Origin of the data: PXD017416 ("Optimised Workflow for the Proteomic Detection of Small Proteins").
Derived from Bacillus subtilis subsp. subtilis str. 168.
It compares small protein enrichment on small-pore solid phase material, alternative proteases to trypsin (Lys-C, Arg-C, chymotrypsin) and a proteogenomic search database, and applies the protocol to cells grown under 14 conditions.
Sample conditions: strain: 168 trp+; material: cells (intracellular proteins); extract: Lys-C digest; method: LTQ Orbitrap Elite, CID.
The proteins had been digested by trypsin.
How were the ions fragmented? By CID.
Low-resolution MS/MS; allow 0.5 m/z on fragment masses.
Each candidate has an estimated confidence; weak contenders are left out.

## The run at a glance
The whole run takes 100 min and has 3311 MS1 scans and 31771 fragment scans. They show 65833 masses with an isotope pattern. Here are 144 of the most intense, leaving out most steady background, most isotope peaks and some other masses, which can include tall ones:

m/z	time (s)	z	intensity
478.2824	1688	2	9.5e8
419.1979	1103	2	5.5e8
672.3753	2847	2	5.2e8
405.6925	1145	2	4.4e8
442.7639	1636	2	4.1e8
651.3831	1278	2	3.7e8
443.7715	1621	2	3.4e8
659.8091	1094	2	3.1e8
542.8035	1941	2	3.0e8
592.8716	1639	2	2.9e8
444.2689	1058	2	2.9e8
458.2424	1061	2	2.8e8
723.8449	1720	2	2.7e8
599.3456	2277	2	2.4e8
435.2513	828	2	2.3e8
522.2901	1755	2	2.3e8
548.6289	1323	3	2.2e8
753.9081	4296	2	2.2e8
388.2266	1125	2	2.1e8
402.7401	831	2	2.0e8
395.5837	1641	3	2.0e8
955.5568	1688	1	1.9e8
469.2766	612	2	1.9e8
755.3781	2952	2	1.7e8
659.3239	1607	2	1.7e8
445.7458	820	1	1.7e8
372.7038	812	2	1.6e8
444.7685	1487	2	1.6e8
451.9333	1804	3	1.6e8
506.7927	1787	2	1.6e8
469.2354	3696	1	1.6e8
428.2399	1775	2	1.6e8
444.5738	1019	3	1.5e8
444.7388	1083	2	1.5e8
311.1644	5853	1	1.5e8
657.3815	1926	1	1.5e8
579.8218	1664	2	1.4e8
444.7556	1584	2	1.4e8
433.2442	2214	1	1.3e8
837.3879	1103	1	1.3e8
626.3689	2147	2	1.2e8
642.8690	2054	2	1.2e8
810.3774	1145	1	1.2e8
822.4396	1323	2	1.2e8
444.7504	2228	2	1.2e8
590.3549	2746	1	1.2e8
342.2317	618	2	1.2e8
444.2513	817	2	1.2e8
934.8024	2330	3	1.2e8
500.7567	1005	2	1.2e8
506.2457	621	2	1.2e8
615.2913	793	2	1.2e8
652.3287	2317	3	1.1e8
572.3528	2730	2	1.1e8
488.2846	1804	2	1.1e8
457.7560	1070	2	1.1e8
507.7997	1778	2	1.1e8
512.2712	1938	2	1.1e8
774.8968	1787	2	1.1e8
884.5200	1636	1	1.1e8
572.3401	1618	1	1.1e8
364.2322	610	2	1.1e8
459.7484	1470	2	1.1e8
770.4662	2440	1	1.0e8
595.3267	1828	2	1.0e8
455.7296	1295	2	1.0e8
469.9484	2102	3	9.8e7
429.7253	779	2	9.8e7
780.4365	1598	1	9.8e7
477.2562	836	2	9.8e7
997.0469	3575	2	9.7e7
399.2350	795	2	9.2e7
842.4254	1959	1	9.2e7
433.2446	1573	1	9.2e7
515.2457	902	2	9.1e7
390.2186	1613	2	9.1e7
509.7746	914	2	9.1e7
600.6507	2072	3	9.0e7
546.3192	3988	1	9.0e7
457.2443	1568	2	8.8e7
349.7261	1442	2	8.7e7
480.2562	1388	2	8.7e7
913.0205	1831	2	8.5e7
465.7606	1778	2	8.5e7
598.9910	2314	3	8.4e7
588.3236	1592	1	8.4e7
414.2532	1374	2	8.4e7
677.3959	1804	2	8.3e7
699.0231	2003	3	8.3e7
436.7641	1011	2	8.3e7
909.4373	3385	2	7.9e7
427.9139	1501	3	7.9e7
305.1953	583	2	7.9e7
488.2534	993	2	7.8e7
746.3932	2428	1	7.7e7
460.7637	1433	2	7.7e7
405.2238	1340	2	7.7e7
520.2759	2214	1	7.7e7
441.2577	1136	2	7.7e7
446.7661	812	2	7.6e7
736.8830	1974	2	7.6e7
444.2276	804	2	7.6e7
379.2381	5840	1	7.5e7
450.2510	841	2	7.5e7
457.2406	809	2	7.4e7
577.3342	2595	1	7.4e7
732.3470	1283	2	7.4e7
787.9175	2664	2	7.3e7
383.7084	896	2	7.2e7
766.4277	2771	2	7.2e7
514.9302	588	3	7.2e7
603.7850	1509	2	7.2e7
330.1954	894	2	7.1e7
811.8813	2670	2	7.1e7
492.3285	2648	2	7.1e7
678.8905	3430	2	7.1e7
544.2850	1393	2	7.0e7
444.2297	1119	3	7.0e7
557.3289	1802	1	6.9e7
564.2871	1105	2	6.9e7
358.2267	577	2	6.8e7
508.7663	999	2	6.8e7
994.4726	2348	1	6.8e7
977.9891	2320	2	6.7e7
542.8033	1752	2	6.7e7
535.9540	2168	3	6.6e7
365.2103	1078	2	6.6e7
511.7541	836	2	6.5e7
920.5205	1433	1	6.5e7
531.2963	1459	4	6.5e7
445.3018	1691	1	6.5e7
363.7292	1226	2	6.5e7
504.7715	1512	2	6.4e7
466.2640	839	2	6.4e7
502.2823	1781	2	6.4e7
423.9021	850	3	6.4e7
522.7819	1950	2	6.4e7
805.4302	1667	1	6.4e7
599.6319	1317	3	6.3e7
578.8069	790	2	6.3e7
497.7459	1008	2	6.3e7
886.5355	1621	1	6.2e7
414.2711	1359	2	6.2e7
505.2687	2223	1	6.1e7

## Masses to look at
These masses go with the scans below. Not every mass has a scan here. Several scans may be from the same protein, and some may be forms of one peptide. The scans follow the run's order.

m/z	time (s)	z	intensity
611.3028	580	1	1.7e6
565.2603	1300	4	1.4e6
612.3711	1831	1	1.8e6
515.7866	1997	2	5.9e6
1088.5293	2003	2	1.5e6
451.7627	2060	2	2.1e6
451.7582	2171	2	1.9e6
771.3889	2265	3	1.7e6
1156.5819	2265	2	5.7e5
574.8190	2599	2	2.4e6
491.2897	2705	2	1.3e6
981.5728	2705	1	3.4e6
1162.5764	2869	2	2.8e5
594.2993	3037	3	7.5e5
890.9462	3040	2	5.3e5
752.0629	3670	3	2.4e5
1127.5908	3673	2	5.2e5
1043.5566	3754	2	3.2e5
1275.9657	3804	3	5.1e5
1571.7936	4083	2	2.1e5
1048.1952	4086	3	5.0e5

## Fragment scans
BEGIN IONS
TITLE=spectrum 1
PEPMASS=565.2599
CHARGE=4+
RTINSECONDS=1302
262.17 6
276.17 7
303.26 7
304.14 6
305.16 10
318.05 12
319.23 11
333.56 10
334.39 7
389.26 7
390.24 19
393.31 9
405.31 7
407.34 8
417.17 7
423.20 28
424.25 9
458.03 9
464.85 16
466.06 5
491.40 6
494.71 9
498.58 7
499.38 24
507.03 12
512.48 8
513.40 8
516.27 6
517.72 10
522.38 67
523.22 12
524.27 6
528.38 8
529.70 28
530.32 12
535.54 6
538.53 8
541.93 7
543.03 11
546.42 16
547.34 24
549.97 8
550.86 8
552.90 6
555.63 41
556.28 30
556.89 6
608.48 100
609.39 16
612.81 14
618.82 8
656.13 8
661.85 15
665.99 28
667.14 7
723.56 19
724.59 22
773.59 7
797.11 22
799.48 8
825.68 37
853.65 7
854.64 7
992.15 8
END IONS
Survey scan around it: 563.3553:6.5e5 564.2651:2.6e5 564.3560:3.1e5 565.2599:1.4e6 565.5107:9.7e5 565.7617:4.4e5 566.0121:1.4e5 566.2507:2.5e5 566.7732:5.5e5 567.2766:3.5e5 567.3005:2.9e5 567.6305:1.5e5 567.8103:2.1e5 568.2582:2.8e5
Fragment matches:
| m/z | ion |
|---|---|
| 276.17 | y2 +EK |
| 318.05 | y5 2+ +TEE |
| 608.48 | y11 2+ |
| 665.99 | y12 2+ +D |
| 723.56 | y13 2+ +D |
| 797.11 | y14 2+ +F |
| 825.68 | y15 2+ +G |
| 423.20 | b3 +REH |
| 305.16 | b4 2+ +W |
| 333.56 | b5 2+ +G |
| 407.34 | b6 2+ +F |
| 464.85 | b7 2+ +D |
| 522.38 | b8 2+ +D |
| 992.15 | b17 2+ |
| 661.85 | b17 3+ |
| 516.27 | y4-H2O |
| 612.81 | y16 3+ or b16-H2O 3+ |
| 424.25 | b3 13C |
ID: REHWGFDDPARAQGTEEEK
Chance of being right: 99%
Protein: Arsenate reductase (arsC, P45947)

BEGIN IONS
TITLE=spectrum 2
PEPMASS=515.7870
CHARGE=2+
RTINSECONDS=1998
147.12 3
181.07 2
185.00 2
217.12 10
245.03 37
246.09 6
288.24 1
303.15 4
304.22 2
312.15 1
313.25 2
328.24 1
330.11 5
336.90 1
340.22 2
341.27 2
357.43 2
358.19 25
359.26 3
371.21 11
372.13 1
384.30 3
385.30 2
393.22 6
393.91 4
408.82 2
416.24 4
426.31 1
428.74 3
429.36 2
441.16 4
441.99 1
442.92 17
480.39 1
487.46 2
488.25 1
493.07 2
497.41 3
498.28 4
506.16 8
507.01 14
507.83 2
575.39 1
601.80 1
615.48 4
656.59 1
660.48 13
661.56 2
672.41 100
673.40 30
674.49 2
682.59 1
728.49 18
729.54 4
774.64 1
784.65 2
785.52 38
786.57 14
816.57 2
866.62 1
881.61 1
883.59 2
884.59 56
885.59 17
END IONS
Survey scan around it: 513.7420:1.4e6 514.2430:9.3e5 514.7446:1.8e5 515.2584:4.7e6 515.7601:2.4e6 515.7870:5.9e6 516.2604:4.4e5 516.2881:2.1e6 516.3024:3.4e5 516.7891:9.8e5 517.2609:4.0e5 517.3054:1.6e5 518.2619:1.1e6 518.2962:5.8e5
Fragment matches:
| m/z | ion |
|---|---|
| 147.12 | y1 +Q |
| 303.15 | y3 +GV |
| 416.24 | y4 +L |
| 660.48 | y6 +PF |
| 816.57 | y7 +R |
| 408.82 | y7 2+ |
| 371.21 | b3 +VDR |
| 615.48 | b5 +PF |
| 728.49 | b6 +L |
| 785.52 | b7 +G |
| 884.59 | b8 +V |
| 442.92 | b8 2+ |
| 507.01 | prec-H2O 2+ |
| 372.13 | b3 13C |
| 661.56 | y6 13C |
| 729.54 | b6 13C |
| 786.57 | b7 13C |
| 885.59 | b8 13C |
ID: VDRPFLGVQ
Chance of being right: 99%
Protein: Serine protease Do-like HtrB (htrB, Q9R9I1)

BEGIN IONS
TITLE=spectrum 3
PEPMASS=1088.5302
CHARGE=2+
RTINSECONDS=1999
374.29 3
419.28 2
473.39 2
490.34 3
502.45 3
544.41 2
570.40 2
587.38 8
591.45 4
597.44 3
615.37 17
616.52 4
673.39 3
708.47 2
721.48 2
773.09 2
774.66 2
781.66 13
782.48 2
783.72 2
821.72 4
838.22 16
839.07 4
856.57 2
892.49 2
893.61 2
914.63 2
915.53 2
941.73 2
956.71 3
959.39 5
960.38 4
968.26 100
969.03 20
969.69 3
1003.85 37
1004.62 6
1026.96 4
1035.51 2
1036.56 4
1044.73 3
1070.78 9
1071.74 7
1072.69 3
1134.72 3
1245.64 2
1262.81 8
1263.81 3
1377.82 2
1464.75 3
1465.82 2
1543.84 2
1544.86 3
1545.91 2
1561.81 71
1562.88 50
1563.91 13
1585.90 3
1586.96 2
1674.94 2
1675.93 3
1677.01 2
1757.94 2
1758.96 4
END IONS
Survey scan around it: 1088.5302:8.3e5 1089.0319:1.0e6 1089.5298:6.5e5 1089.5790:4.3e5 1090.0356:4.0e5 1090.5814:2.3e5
Fragment matches:
| m/z | ion |
|---|---|
| 419.28 | y4 |
| 490.34 | y5 +A |
| 591.45 | y6 +T |
| 821.72 | y8 +TE |
| 892.49 | y9 +A |
| 1134.72 | y11 +NQ |
| 1262.81 | y12 +Q |
| 1377.82 | y13 +D |
| 1464.75 | y14 +S |
| 1561.81 | y15 +P |
| 1674.94 | y16 +L |
| 838.22 | y16 2+ |
| 968.26 | y18 2+ +PY |
| 1003.85 | y19 2+ +A |
| 502.45 | b5 |
| 615.37 | b6 +L |
| 914.63 | b9 +PSD |
| 1585.90 | b15 |
| 1757.94 | b17 +TA |
| 473.39 | y5-NH3 |
| 1543.84 | y15-H2O |
| 1544.86 | y15-NH3 |
| 597.44 | b6-H2O |
| 587.38 | a6 |
| 781.66 | b8-H2O or y15 2+ |
| 616.52 | b6 13C |
| 915.53 | b9 13C |
| 1263.81 | y12 13C |
| 1465.82 | y14 13C |
| 1545.91 | y15-NH3 13C |
| 1562.88 | y15 13C |
| 1586.96 | b15 13C |
ID: GIAPYLPSDQNQATETASANK
Chance of being right: 99%
Protein: Serine protease Do-like HtrB (htrB, Q9R9I1)

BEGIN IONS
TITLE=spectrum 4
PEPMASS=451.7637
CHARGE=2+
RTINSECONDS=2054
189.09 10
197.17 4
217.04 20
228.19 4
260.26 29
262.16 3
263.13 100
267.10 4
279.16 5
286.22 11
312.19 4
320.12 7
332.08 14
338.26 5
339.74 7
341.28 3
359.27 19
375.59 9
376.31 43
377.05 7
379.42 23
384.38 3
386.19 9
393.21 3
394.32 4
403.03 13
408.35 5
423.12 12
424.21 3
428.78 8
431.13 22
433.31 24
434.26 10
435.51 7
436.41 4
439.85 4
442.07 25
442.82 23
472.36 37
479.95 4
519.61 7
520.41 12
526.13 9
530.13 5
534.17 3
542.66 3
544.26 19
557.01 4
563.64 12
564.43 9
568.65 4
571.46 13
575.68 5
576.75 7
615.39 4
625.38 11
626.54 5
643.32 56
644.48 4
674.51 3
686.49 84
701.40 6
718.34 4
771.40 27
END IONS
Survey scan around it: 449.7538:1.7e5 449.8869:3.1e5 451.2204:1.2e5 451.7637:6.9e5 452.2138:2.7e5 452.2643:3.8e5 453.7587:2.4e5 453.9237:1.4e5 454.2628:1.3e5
Fragment matches:
| m/z | ion |
|---|---|
| 260.26 | y2 +KL |
| 359.27 | y3 +V |
| 472.36 | y4 +I |
| 571.46 | y5 +V |
| 286.22 | y5 2+ |
| 686.49 | y6 +D |
| 217.04 | b2 +SE |
| 332.08 | b3 +D |
| 431.13 | b4 +V |
| 544.26 | b5 +I |
| 643.32 | b6 +V |
| 771.40 | b7 +K |
| 386.19 | b7 2+ |
| 341.28 | y3-H2O |
| 625.38 | b6-H2O |
| 189.09 | a2 |
| 626.54 | b6-H2O 13C |
| 644.48 | b6 13C |
ID: SEDVIVKL
Chance of being right: 99%
Protein: Serine protease Do-like HtrB (htrB, Q9R9I1)

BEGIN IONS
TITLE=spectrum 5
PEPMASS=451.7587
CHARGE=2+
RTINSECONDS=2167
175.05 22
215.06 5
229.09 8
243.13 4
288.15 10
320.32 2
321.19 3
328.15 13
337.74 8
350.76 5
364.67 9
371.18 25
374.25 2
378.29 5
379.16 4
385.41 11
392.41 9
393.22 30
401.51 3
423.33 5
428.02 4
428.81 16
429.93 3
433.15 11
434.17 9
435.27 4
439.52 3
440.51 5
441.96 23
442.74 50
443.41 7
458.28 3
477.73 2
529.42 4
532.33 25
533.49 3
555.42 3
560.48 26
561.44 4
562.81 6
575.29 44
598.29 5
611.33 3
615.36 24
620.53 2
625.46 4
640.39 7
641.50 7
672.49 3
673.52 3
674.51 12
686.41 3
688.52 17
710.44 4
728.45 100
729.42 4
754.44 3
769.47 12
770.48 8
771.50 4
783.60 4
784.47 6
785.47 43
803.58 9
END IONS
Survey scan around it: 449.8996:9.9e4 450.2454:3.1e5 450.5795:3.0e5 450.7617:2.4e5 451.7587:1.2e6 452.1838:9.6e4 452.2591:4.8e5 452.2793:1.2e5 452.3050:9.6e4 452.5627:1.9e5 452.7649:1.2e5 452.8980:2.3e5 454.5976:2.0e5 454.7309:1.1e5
Compared with scan 2, this peptide measures about 128.06 Da lighter. Recurring here: scan 2's b3, b5, b6 and b7. Shifted by that mass: scan 2's y3 to 175.05 (y2 here), y4 to 288.15 (y3 here), y6 to 532.33 (y5 here), y7 to 688.52 (y6 here).
Fragment matches:
| m/z | ion |
|---|---|
| 175.05 | y2 +GV |
| 288.15 | y3 +L |
| 532.33 | y5 +PF |
| 688.52 | y6 +R |
| 803.58 | y7 +D |
| 215.06 | b2 +VD |
| 371.18 | b3 +R |
| 615.36 | b5 +PF |
| 728.45 | b6 +L |
| 785.47 | b7 +G |
| 598.29 | b5-NH3 |
| 710.44 | b6-H2O |
| 393.22 | b7 2+ or y7-H2O 2+ |
| 442.74 | prec-H2O 2+ |
| 533.49 | y5 13C |
| 729.42 | b6 13C |
ID: VDRPFLGV
Chance of being right: 99%
Protein: Serine protease Do-like HtrB (htrB, Q9R9I1)

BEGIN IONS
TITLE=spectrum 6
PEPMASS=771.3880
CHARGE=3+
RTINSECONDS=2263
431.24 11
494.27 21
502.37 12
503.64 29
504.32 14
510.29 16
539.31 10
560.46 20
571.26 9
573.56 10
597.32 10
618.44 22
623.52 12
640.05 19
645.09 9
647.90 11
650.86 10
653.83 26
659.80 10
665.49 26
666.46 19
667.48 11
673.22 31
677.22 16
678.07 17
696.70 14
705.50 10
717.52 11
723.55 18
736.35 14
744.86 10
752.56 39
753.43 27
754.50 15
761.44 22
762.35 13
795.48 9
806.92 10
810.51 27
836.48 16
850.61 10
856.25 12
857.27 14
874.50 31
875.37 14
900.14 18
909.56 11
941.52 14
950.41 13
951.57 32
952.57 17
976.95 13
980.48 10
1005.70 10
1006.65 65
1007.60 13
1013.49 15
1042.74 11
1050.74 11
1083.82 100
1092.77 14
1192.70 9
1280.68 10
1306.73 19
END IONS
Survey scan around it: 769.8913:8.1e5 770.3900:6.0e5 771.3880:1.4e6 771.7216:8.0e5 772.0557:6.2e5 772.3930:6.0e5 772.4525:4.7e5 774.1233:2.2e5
Fragment matches:
| m/z | ion |
|---|---|
| 431.24 | y4 |
| 560.46 | y5 +E |
| 723.55 | y6 +Y |
| 810.51 | y7 +S |
| 909.56 | y8 +V |
| 1006.65 | y9 +P |
| 539.31 | y10 2+ +A |
| 1192.70 | y11 +D |
| 618.44 | b11 2+ |
| 1306.73 | b12 +A |
| 795.48 | b15 2+ +PVS |
| 941.52 | b17 2+ +YE |
| 1005.70 | b19 2+ +AG |
| 1083.82 | b20 2+ +R |
| 705.50 | y6-H2O |
ID: LIGHSEQELLDAPVSYEAGRQ
Chance of being right: 99%
Protein: Serine protease Do-like HtrB (htrB, Q9R9I1)

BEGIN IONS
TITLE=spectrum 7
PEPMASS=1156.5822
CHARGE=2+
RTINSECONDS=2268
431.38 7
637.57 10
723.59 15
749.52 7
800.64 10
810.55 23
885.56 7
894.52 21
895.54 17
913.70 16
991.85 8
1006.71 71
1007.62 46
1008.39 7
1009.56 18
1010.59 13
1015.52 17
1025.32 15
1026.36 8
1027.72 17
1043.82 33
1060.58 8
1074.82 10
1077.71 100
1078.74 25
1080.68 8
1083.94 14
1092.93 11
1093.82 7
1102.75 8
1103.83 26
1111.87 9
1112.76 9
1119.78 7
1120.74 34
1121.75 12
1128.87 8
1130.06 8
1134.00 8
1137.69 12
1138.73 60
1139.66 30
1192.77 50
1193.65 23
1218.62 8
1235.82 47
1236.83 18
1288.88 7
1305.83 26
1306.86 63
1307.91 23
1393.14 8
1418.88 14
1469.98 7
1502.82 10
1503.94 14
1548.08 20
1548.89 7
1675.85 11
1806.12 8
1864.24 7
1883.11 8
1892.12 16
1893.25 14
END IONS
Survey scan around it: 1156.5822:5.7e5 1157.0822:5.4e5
The same neutral mass as scan 6, at another charge and at about the same time. Recurring here: scan 6's b12, b20 2+, y4, y6, y7, y9 and y11.
Fragment matches:
| m/z | ion |
|---|---|
| 431.38 | y4 |
| 723.59 | y6 +YE |
| 810.55 | y7 +S |
| 1006.71 | y9 +PV |
| 1077.71 | y10 +A |
| 1192.77 | y11 +D |
| 1305.83 | y12 +L |
| 1418.88 | y13 +L |
| 1548.08 | y14 +E |
| 1675.85 | y15 +Q |
| 1892.12 | y17 +SE |
| 1043.82 | y19 2+ +GH |
| 637.57 | b6 |
| 894.52 | b8 +QE |
| 1120.74 | b10 +LL |
| 1235.82 | b11 +D |
| 1306.86 | b12 +A |
| 1502.82 | b14 +PV |
| 1083.94 | b20 2+ |
| 1060.58 | y10-NH3 |
| 1102.75 | b10-H2O |
| 1103.83 | b10-NH3 |
| 1864.24 | b17-H2O |
| 1078.74 | y10 13C |
| 1121.75 | b10 13C |
| 1193.65 | y11 13C |
| 1236.83 | b11 13C |
| 1307.91 | b12 13C |
| 1548.89 | y14 13C |
| 1893.25 | y17 13C |
ID: LIGHSEQELLDAPVSYEAGRQ
Chance of being right: 99%
Protein: Serine protease Do-like HtrB (htrB, Q9R9I1)

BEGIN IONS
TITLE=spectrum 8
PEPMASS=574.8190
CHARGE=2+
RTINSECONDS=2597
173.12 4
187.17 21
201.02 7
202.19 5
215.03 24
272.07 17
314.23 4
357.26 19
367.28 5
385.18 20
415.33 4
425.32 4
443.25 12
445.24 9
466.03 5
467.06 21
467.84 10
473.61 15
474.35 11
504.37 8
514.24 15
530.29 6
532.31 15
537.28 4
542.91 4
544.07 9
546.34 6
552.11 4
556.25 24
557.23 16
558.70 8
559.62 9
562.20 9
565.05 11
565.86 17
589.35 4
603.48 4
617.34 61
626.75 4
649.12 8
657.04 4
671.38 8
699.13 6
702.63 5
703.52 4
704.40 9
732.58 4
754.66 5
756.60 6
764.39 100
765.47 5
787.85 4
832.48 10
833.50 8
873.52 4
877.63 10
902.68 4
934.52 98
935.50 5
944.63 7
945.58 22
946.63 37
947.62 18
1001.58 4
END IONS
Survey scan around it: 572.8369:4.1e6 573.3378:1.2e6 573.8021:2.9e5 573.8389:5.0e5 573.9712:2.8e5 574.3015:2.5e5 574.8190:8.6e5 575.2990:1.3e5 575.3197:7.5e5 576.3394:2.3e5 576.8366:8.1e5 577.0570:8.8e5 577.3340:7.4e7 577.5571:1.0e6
Fragment matches:
| m/z | ion |
|---|---|
| 445.24 | y4 |
| 617.34 | y6 +GD |
| 764.39 | y7 +F |
| 877.63 | y8 +L |
| 934.52 | y9 +G |
| 215.03 | b2 +TL |
| 272.07 | b3 +G |
| 385.18 | b4 +L |
| 532.31 | b5 +F |
| 589.35 | b6 +G |
| 704.40 | b7 +D |
| 832.48 | b8 +Q |
| 945.58 | b9 +L |
| 367.28 | b4-H2O |
| 514.24 | b5-H2O |
| 187.17 | a2 |
| 357.26 | a4 |
| 504.37 | a5 |
| 565.86 | prec-H2O 2+ |
| 765.47 | y7 13C |
| 935.50 | y9 13C |
ID: TLGLFGDQLGK
Chance of being right: 99%
Protein: Serine protease Do-like HtrB (htrB, Q9R9I1)

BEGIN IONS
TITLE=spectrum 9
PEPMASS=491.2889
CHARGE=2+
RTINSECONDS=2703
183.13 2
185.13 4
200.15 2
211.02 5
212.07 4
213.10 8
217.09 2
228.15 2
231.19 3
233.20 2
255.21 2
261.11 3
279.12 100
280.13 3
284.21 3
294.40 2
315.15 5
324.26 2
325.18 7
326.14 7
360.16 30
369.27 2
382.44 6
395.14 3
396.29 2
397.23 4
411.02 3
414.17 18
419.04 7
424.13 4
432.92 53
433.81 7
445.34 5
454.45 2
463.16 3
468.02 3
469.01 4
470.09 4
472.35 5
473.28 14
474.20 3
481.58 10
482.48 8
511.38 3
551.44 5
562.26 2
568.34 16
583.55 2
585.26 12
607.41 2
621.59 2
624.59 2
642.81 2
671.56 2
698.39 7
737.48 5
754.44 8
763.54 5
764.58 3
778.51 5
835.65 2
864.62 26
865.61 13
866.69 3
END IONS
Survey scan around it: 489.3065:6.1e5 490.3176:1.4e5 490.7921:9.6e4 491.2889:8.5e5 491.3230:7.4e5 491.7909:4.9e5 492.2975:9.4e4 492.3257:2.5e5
Fragment matches:
| m/z | ion |
|---|---|
| 414.17 | y4 |
| 585.26 | y6 +GN |
| 698.39 | y7 +I |
| 213.10 | b2 +VI |
| 284.21 | b3 +A |
| 397.23 | b4 +I |
| 568.34 | b6 +GN |
| 778.51 | b8 +PL |
| 185.13 | a2 |
| 369.27 | a4 |
ID: VIAIGNPLGQ
Chance of being right: 99%
Protein: Serine protease Do-like HtrB (htrB, Q9R9I1)

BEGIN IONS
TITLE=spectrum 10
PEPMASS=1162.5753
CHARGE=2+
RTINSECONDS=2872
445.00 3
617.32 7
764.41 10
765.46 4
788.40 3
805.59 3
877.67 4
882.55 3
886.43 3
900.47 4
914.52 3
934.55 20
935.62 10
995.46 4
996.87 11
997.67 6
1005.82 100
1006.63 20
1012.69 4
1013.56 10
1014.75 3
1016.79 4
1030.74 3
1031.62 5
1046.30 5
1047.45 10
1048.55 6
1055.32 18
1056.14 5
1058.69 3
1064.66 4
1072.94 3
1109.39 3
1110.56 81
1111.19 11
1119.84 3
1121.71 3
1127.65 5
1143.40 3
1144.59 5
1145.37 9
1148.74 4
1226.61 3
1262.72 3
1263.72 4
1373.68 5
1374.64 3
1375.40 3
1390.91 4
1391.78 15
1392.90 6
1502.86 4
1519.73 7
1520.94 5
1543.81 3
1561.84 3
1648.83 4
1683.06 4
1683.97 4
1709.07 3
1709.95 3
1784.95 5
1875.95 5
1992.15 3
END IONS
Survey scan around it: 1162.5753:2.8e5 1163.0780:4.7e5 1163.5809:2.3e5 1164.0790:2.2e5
Against scan 8, the neutral mass is about 1175.51 Da heavier. Shared peaks include scan 8's y6, y7, y8 and y9.
Fragment matches:
| m/z | ion |
|---|---|
| 617.32 | y6 |
| 764.41 | y7 +F |
| 877.67 | y8 +L |
| 934.55 | y9 +G |
| 1047.45 | y10 +L |
| 1148.74 | y11 +T |
| 1262.72 | y12 +N |
| 1391.78 | y13 +E |
| 1519.73 | y14 +Q |
| 1005.82 | y18 2+ |
| 1055.32 | y19 2+ +V |
| 1502.86 | y14-NH3 |
| 788.40 | b7-NH3 |
| 1543.81 | b14-NH3 |
| 996.87 | y18-H2O 2+ or y18-NH3 2+ |
| 765.46 | y7 13C |
| 935.62 | y9 13C |
| 1048.55 | y10 13C |
| 1392.90 | y13 13C |
ID: SQVPETYQENTLGLFGDQLGK
Chance of being right: 99%
Protein: Serine protease Do-like HtrB (htrB, Q9R9I1)

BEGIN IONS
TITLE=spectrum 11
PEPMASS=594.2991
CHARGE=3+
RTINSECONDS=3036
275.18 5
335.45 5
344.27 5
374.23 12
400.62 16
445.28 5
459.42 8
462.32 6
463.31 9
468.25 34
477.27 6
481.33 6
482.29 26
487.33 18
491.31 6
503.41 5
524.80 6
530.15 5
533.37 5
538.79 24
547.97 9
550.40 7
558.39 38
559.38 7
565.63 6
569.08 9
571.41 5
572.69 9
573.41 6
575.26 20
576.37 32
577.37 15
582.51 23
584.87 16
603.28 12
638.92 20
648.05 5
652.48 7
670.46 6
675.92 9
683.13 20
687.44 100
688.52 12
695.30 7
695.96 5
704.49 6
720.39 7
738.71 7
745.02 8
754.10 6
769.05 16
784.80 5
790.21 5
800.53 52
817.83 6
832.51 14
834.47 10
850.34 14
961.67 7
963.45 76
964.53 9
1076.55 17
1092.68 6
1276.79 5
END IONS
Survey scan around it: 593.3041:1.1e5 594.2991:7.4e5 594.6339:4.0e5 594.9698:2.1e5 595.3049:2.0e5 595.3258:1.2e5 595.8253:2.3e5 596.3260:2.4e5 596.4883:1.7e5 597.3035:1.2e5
Fragment matches:
| m/z | ion |
|---|---|
| 275.18 | y2 +QK |
| 374.23 | y3 +V |
| 487.33 | y4 +L |
| 558.39 | y5 +A |
| 687.44 | y6 +E |
| 344.27 | y6 2+ |
| 800.53 | y7 +I |
| 400.62 | y7 2+ |
| 550.40 | y9 2+ +WL |
| 675.92 | y11 2+ +NH |
| 769.05 | y13 2+ +GE |
| 491.31 | b8 2+ |
| 547.97 | b9 2+ +I |
| 648.05 | b11 2+ +EA |
| 704.49 | b12 2+ +L |
| 754.10 | b13 2+ +V |
| 670.46 | y6-NH3 |
| 850.34 | b7-H2O |
| 963.45 | b8-H2O |
| 482.29 | b8-H2O 2+ |
| 1076.55 | b9-H2O |
| 538.79 | b9-H2O 2+ |
| 603.28 | b10-H2O 2+ |
| 638.92 | b11-H2O 2+ |
| 745.02 | b13-H2O 2+ |
| 559.38 | y5 13C |
| 688.52 | y6 13C |
| 964.53 | b8-H2O 13C |
ID: EDGENHWLIEALVQK
Chance of being right: 99%
Protein: Uncharacterized protein YwpF (ywpF, P94588)

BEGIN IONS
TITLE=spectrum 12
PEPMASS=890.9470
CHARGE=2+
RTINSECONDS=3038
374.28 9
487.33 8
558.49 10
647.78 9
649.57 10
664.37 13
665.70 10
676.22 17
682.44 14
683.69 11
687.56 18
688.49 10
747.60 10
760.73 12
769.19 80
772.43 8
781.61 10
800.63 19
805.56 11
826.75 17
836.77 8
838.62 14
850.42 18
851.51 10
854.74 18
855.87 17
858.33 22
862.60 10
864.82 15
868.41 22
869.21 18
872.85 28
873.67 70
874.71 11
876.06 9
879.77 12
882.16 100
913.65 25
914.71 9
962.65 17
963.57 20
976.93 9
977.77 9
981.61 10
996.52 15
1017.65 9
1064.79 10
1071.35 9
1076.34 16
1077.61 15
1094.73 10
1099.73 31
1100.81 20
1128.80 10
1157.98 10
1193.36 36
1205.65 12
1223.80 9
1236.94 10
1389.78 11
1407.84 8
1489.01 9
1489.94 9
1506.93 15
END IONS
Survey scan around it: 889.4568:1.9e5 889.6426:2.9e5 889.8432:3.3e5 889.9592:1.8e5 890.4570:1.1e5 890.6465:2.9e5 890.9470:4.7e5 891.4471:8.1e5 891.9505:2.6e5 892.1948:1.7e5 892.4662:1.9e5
The same neutral mass as scan 11, in a different charge state and at about the same time. Recurring here: scan 11's y3, y4, y5, y6, y7, y11 2+ and y13 2+.
Fragment matches:
| m/z | ion |
|---|---|
| 374.28 | y3 +VQK |
| 487.33 | y4 +L |
| 558.49 | y5 +A |
| 687.56 | y6 +E |
| 800.63 | y7 +I |
| 913.65 | y8 +L |
| 1099.73 | y9 +W |
| 1236.94 | y10 +H |
| 676.22 | y11 2+ +N |
| 769.19 | y13 2+ +GE |
| 826.75 | y14 2+ +D |
| 682.44 | b6 |
| 868.41 | b7 +W |
| 981.61 | b8 +L |
| 1094.73 | b9 +I |
| 1407.84 | b12 +EAL |
| 1506.93 | b13 +V |
| 664.37 | b6-H2O |
| 850.42 | b7-H2O |
| 963.57 | b8-H2O |
| 1077.61 | b9-NH3 |
| 1205.65 | b10-H2O |
| 1389.78 | b12-H2O |
| 882.16 | prec-H2O 2+ |
| 688.49 | y6 13C |
| 851.51 | b7-H2O 13C |
| 914.71 | y8 13C |
| 1100.81 | y9 13C |
ID: EDGENHWLIEALVQK
Chance of being right: 99%
Protein: Uncharacterized protein YwpF (ywpF, P94588)

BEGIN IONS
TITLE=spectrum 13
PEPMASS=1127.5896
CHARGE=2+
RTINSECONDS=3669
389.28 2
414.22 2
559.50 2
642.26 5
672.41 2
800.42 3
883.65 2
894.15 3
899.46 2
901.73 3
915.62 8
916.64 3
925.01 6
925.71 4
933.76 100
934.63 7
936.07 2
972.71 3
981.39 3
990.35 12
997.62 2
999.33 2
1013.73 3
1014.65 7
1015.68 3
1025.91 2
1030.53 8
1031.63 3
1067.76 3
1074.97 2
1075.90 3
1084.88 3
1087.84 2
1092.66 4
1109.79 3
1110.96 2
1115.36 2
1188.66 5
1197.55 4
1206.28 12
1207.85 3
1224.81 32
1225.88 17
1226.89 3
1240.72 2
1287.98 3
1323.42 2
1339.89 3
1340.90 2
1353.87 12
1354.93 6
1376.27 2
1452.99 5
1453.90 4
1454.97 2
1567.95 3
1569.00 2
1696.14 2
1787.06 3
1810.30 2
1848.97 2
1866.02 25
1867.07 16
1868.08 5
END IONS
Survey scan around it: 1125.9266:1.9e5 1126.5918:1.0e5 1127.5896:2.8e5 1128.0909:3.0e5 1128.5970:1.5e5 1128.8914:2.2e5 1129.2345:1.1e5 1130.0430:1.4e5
Fragment matches:
| m/z | ion |
|---|---|
| 559.50 | y5 |
| 672.41 | y6 +L |
| 800.42 | y7 +Q |
| 915.62 | y8 +D |
| 1014.65 | y9 +V |
| 1224.81 | y11 +PI |
| 1353.87 | y12 +E |
| 1452.99 | y13 +V |
| 1567.95 | y14 +D |
| 1866.02 | y17 +PSN |
| 933.76 | y17 2+ |
| 990.35 | y18 2+ +I |
| 389.28 | b4 |
| 1030.53 | b10 |
| 1240.72 | b12 +PI |
| 1339.89 | b13 +V |
| 1696.14 | b16 +DQL |
| 997.62 | y9-NH3 |
| 1207.85 | y11-NH3 |
| 1848.97 | y17-NH3 |
| 883.65 | b9-H2O |
| 916.64 | y8 13C |
| 1015.68 | y9 13C |
| 1031.63 | b10 13C |
| 1225.88 | y11 13C |
| 1340.90 | b13 13C |
| 1354.93 | y12 13C |
| 1453.90 | y13 13C |
| 1569.00 | y14 13C |
| 1867.07 | y17 13C |
ID: GFAIPSNDVEPIVDQLLQNGK
Chance of being right: 99%
Protein: Serine protease Do-like HtrB (htrB, Q9R9I1)

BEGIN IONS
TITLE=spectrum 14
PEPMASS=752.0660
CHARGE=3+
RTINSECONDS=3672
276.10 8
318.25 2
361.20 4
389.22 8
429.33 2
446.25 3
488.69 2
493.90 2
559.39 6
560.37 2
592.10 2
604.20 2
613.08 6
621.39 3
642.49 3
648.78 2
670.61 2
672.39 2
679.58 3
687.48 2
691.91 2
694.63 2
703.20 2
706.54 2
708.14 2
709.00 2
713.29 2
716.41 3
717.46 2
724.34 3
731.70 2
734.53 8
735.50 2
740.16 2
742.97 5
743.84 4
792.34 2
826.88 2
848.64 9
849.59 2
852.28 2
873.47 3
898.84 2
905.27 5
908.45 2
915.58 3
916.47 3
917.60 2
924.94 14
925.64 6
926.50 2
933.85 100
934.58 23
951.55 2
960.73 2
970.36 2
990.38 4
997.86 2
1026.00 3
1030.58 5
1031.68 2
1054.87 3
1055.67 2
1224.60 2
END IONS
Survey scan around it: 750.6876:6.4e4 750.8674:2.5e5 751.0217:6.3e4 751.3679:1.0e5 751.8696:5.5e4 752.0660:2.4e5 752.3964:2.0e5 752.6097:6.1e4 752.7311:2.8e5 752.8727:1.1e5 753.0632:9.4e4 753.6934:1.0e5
The same neutral mass as scan 13, in a different charge state and at about the same time. Recurring here: that scan's b4, b10, y5, y6, y8 and y17 2+.
Fragment matches:
| m/z | ion |
|---|---|
| 446.25 | y4 |
| 559.39 | y5 +L |
| 672.39 | y6 +L |
| 915.58 | y8 +DQ |
| 613.08 | y11 2+ +PIV |
| 933.85 | y17 2+ |
| 276.10 | b3 +GFA |
| 389.22 | b4 +I |
| 1030.58 | b10 |
| 848.64 | b16 2+ |
| 429.33 | y4-NH3 |
| 873.47 | a9 |
| 924.94 | y17-NH3 2+ or y17-H2O 2+ |
| 560.37 | y5 13C |
| 1031.68 | b10 13C |
ID: GFAIPSNDVEPIVDQLLQNGK
Chance of being right: 99%
Protein: Serine protease Do-like HtrB (htrB, Q9R9I1)

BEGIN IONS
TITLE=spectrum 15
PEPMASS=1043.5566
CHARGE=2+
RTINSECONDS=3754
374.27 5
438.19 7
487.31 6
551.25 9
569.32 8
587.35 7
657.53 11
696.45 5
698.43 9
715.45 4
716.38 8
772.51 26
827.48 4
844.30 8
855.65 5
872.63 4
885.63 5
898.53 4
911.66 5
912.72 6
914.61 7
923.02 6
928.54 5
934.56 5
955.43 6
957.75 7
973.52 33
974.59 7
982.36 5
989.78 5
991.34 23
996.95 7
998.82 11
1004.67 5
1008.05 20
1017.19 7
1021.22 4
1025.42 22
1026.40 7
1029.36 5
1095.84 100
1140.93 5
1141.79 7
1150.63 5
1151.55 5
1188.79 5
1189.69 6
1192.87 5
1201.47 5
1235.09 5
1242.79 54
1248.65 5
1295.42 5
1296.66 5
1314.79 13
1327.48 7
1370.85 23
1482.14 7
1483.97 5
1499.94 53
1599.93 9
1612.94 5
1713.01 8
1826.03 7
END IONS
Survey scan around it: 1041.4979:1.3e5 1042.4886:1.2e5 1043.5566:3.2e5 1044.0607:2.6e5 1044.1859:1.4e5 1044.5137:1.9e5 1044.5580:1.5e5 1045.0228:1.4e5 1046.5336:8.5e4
Fragment matches:
| m/z | ion |
|---|---|
| 374.27 | y3 +INK |
| 487.31 | y4 +I |
| 657.53 | y6 +GL |
| 772.51 | y7 +D |
| 885.63 | y8 +I |
| 998.82 | y9 +L |
| 1095.84 | y10 +P |
| 1242.79 | y11 +F |
| 1370.85 | y12 +Q |
| 1499.94 | y13 +E |
| 1612.94 | y14 +I |
| 914.61 | y16 2+ +QS |
| 587.35 | b5 |
| 716.38 | b6 +E |
| 991.34 | b8 +QF |
| 1314.79 | b11 +PLI |
| 1599.93 | b14 +DGL |
| 1713.01 | b15 +I |
| 1826.03 | b16 +I |
| 569.32 | b5-H2O |
| 698.43 | b6-H2O |
| 827.48 | b7-NH3 |
| 973.52 | b8-H2O |
ID: EEQSIEQFPLIDGLIINK
Chance of being right: 99%
Protein: Uncharacterized protein YwpF (ywpF, P94588)

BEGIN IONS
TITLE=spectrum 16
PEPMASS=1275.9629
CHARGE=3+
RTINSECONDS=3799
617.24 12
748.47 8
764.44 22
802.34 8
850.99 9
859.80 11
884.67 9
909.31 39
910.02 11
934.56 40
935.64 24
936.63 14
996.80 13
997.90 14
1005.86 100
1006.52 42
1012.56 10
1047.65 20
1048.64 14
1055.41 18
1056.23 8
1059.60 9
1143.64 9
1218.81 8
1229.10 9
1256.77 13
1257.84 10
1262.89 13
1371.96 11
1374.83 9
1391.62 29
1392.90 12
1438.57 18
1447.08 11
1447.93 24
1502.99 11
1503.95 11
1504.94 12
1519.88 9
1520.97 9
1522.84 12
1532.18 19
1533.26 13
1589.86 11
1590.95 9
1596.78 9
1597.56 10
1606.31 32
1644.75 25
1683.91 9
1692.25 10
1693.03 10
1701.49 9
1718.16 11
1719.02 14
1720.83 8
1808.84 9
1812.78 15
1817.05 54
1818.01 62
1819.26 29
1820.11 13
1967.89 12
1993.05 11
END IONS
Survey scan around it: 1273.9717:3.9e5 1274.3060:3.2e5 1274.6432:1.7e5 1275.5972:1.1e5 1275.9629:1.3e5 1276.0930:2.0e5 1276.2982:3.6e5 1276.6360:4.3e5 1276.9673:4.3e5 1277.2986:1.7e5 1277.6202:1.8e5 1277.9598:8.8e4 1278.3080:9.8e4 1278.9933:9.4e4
Relative to scan 10, the neutral mass is about 1501.73 Da heavier. The peaks in common include scan 10's y6, y7, y9, y10, y14, y18 2+ and y19 2+.
Fragment matches:
| m/z | ion |
|---|---|
| 617.24 | y6 |
| 764.44 | y7 +F |
| 934.56 | y9 +GL |
| 1047.65 | y10 +L |
| 1519.88 | y14 |
| 1005.86 | y18 2+ |
| 1055.41 | y19 2+ +V |
| 1606.31 | y29 2+ |
| 884.67 | b8 |
| 1012.56 | b9 +Q |
| 1143.64 | b10 +M |
| 1256.77 | b11 +I |
| 1589.86 | b14 +DMS |
| 1817.05 | b16 +QV |
| 909.31 | b16 2+ |
| 1447.08 | b25 2+ |
| 1532.18 | b27 2+ +GL |
| 1993.05 | y18-NH3 |
| 1522.84 | b27-H2O 2+ |
| 935.64 | y9 13C |
| 1048.64 | y10 13C |
| 1257.84 | b11 13C |
| 1590.95 | b14 13C |
| 1818.01 | b16 13C |
ID: VDRPFLGVQMIDMSQVPETYQENTLGLFGDQLGK
Chance of being right: 99%
Protein: Serine protease Do-like HtrB (htrB, Q9R9I1)

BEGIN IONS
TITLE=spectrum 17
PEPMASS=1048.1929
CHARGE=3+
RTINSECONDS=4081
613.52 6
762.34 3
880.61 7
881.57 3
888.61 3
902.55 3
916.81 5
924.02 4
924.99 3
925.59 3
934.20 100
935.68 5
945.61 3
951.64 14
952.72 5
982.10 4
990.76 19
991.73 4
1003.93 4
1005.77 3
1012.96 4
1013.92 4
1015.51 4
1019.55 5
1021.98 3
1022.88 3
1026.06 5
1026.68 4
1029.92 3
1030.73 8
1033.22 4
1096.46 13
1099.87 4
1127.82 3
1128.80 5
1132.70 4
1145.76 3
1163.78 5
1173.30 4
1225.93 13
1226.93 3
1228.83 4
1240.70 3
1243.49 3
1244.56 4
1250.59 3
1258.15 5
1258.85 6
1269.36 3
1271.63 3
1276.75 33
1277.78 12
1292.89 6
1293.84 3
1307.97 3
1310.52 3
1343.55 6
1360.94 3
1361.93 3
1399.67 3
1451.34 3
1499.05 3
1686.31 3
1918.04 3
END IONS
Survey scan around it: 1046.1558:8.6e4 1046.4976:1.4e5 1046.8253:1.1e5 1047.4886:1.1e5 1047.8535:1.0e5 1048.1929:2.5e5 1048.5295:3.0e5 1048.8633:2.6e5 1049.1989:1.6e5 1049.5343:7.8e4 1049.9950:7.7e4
Fragment matches:
| m/z | ion |
|---|---|
| 916.81 | y8 |
| 1128.80 | y10 +IV |
| 1225.93 | y11 +P |
| 934.20 | y17 2+ |
| 990.76 | y18 2+ +I |
| 1099.87 | y20 2+ +FA |
| 888.61 | b9 |
| 945.61 | b10 +G |
| 1163.78 | b12 +FA |
| 1276.75 | b13 +I |
| 1918.04 | b19 |
| 1499.05 | b29 2+ |
| 1145.76 | b12-H2O |
| 1258.85 | b13-H2O |
| 1277.78 | b13 13C |
ID: VSESGVESLGFAIPSNDVEPIVDQLLQN[+0.9840]GK
Chance of being right: 65%
Also possible: VSESGVESLGFAIPSNDVEPIVDQ[+0.9840]LLQNGK (confidence 10%); VSESGVESLGFAIPSNDVEPIVDQLLQ[+0.9840]NGK (confidence 10%)
The fragments leave the site open.
Protein: Serine protease Do-like HtrB (htrB, Q9R9I1)

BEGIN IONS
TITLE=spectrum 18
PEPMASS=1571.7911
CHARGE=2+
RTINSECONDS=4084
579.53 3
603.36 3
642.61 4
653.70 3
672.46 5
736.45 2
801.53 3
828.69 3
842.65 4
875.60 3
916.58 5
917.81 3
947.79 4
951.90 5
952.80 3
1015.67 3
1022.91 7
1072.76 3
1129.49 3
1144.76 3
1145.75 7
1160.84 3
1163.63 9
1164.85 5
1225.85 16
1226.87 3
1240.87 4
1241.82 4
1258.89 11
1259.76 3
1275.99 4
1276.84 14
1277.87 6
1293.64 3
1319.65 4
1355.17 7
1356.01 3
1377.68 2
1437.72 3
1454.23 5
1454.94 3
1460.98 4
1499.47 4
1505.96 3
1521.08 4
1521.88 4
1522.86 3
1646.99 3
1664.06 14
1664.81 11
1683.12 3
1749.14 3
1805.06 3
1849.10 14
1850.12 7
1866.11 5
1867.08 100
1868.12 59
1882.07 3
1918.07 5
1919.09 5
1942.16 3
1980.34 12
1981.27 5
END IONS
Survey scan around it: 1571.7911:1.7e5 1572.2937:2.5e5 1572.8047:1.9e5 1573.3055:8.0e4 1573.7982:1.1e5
Fragment matches:
| m/z | ion |
|---|---|
| 801.53 | y7 |
| 916.58 | y8 +D |
| 1015.67 | y9 +V |
| 1225.85 | y11 +PI |
| 1683.12 | y15 |
| 1867.08 | y17 +PS |
| 1980.34 | y18 +I |
| 1163.63 | b12 |
| 1276.84 | b13 +I |
| 1460.98 | b15 +PS |
| 1918.07 | b19 |
| 1849.10 | y17-H2O |
| 1145.75 | b12-H2O |
| 1258.89 | b13-H2O |
| 1226.87 | y11 13C |
| 1277.87 | b13 13C |
| 1868.12 | y17 13C |
| 1919.09 | b19 13C |
| 1981.27 | y18 13C |
ID: VSESGVESLGFAIPSNDVEPIVDQLLQN[+0.9840]GK
Chance of being right: 40%
Also possible: VSESGVESLGFAIPSNDVEPIVDQ[+0.9840]LLQNGK (confidence 35%); VSESGVESLGFAIPSNDVEPIVDQLLQ[+0.9840]NGK (confidence 5%); something unlisted (confidence 20%)
The fragments leave the site open.
Protein: Serine protease Do-like HtrB (htrB, Q9R9I1)

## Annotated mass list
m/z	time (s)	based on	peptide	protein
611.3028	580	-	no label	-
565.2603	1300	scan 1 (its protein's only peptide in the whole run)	REHWGFDDPARAQGTEEEK	arsC (rests on one peptide)
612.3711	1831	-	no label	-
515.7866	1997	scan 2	VDRPFLGVQ	htrB
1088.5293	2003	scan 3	GIAPYLPSDQNQATETASANK	htrB
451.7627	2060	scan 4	SEDVIVKL	htrB
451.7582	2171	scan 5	VDRPFLGV	htrB
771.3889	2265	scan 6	LIGHSEQELLDAPVSYEAGRQ	htrB
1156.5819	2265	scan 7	LIGHSEQELLDAPVSYEAGRQ	htrB
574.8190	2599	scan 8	TLGLFGDQLGK	htrB
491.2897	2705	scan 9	VIAIGNPLGQ	htrB
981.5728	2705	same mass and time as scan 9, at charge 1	VIAIGNPLGQ	htrB
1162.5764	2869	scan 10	SQVPETYQENTLGLFGDQLGK	htrB
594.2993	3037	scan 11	EDGENHWLIEALVQK	ywpF
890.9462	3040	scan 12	EDGENHWLIEALVQK	ywpF
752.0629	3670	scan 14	GFAIPSNDVEPIVDQLLQNGK	htrB
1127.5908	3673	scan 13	GFAIPSNDVEPIVDQLLQNGK	htrB
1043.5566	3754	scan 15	EEQSIEQFPLIDGLIINK	ywpF
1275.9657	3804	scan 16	VDRPFLGVQMIDMSQVPETYQENTLGLFGDQLGK	htrB
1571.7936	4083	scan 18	VSESGVESLGFAIPSNDVEPIVDQLLQN[+0.9840]GK (site uncertain)	htrB
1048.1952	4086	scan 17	VSESGVESLGFAIPSNDVEPIVDQLLQN[+0.9840]GK (site uncertain)	htrB

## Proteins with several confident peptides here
- Scans 2, 3, 4, 5, 6, 7, 8, 9, 10, 13, 14, 16, 17 and 18: 11 peptides of Serine protease Do-like HtrB (htrB, Q9R9I1). These scans cover residues 29-49, 90-110, 246-255, 317-380 and 400-407 of its 458 residues.
- Scans 11, 12 and 15: 2 peptides of Uncharacterized protein YwpF (ywpF, P94588). These scans cover residues 17-49 of its 136 residues.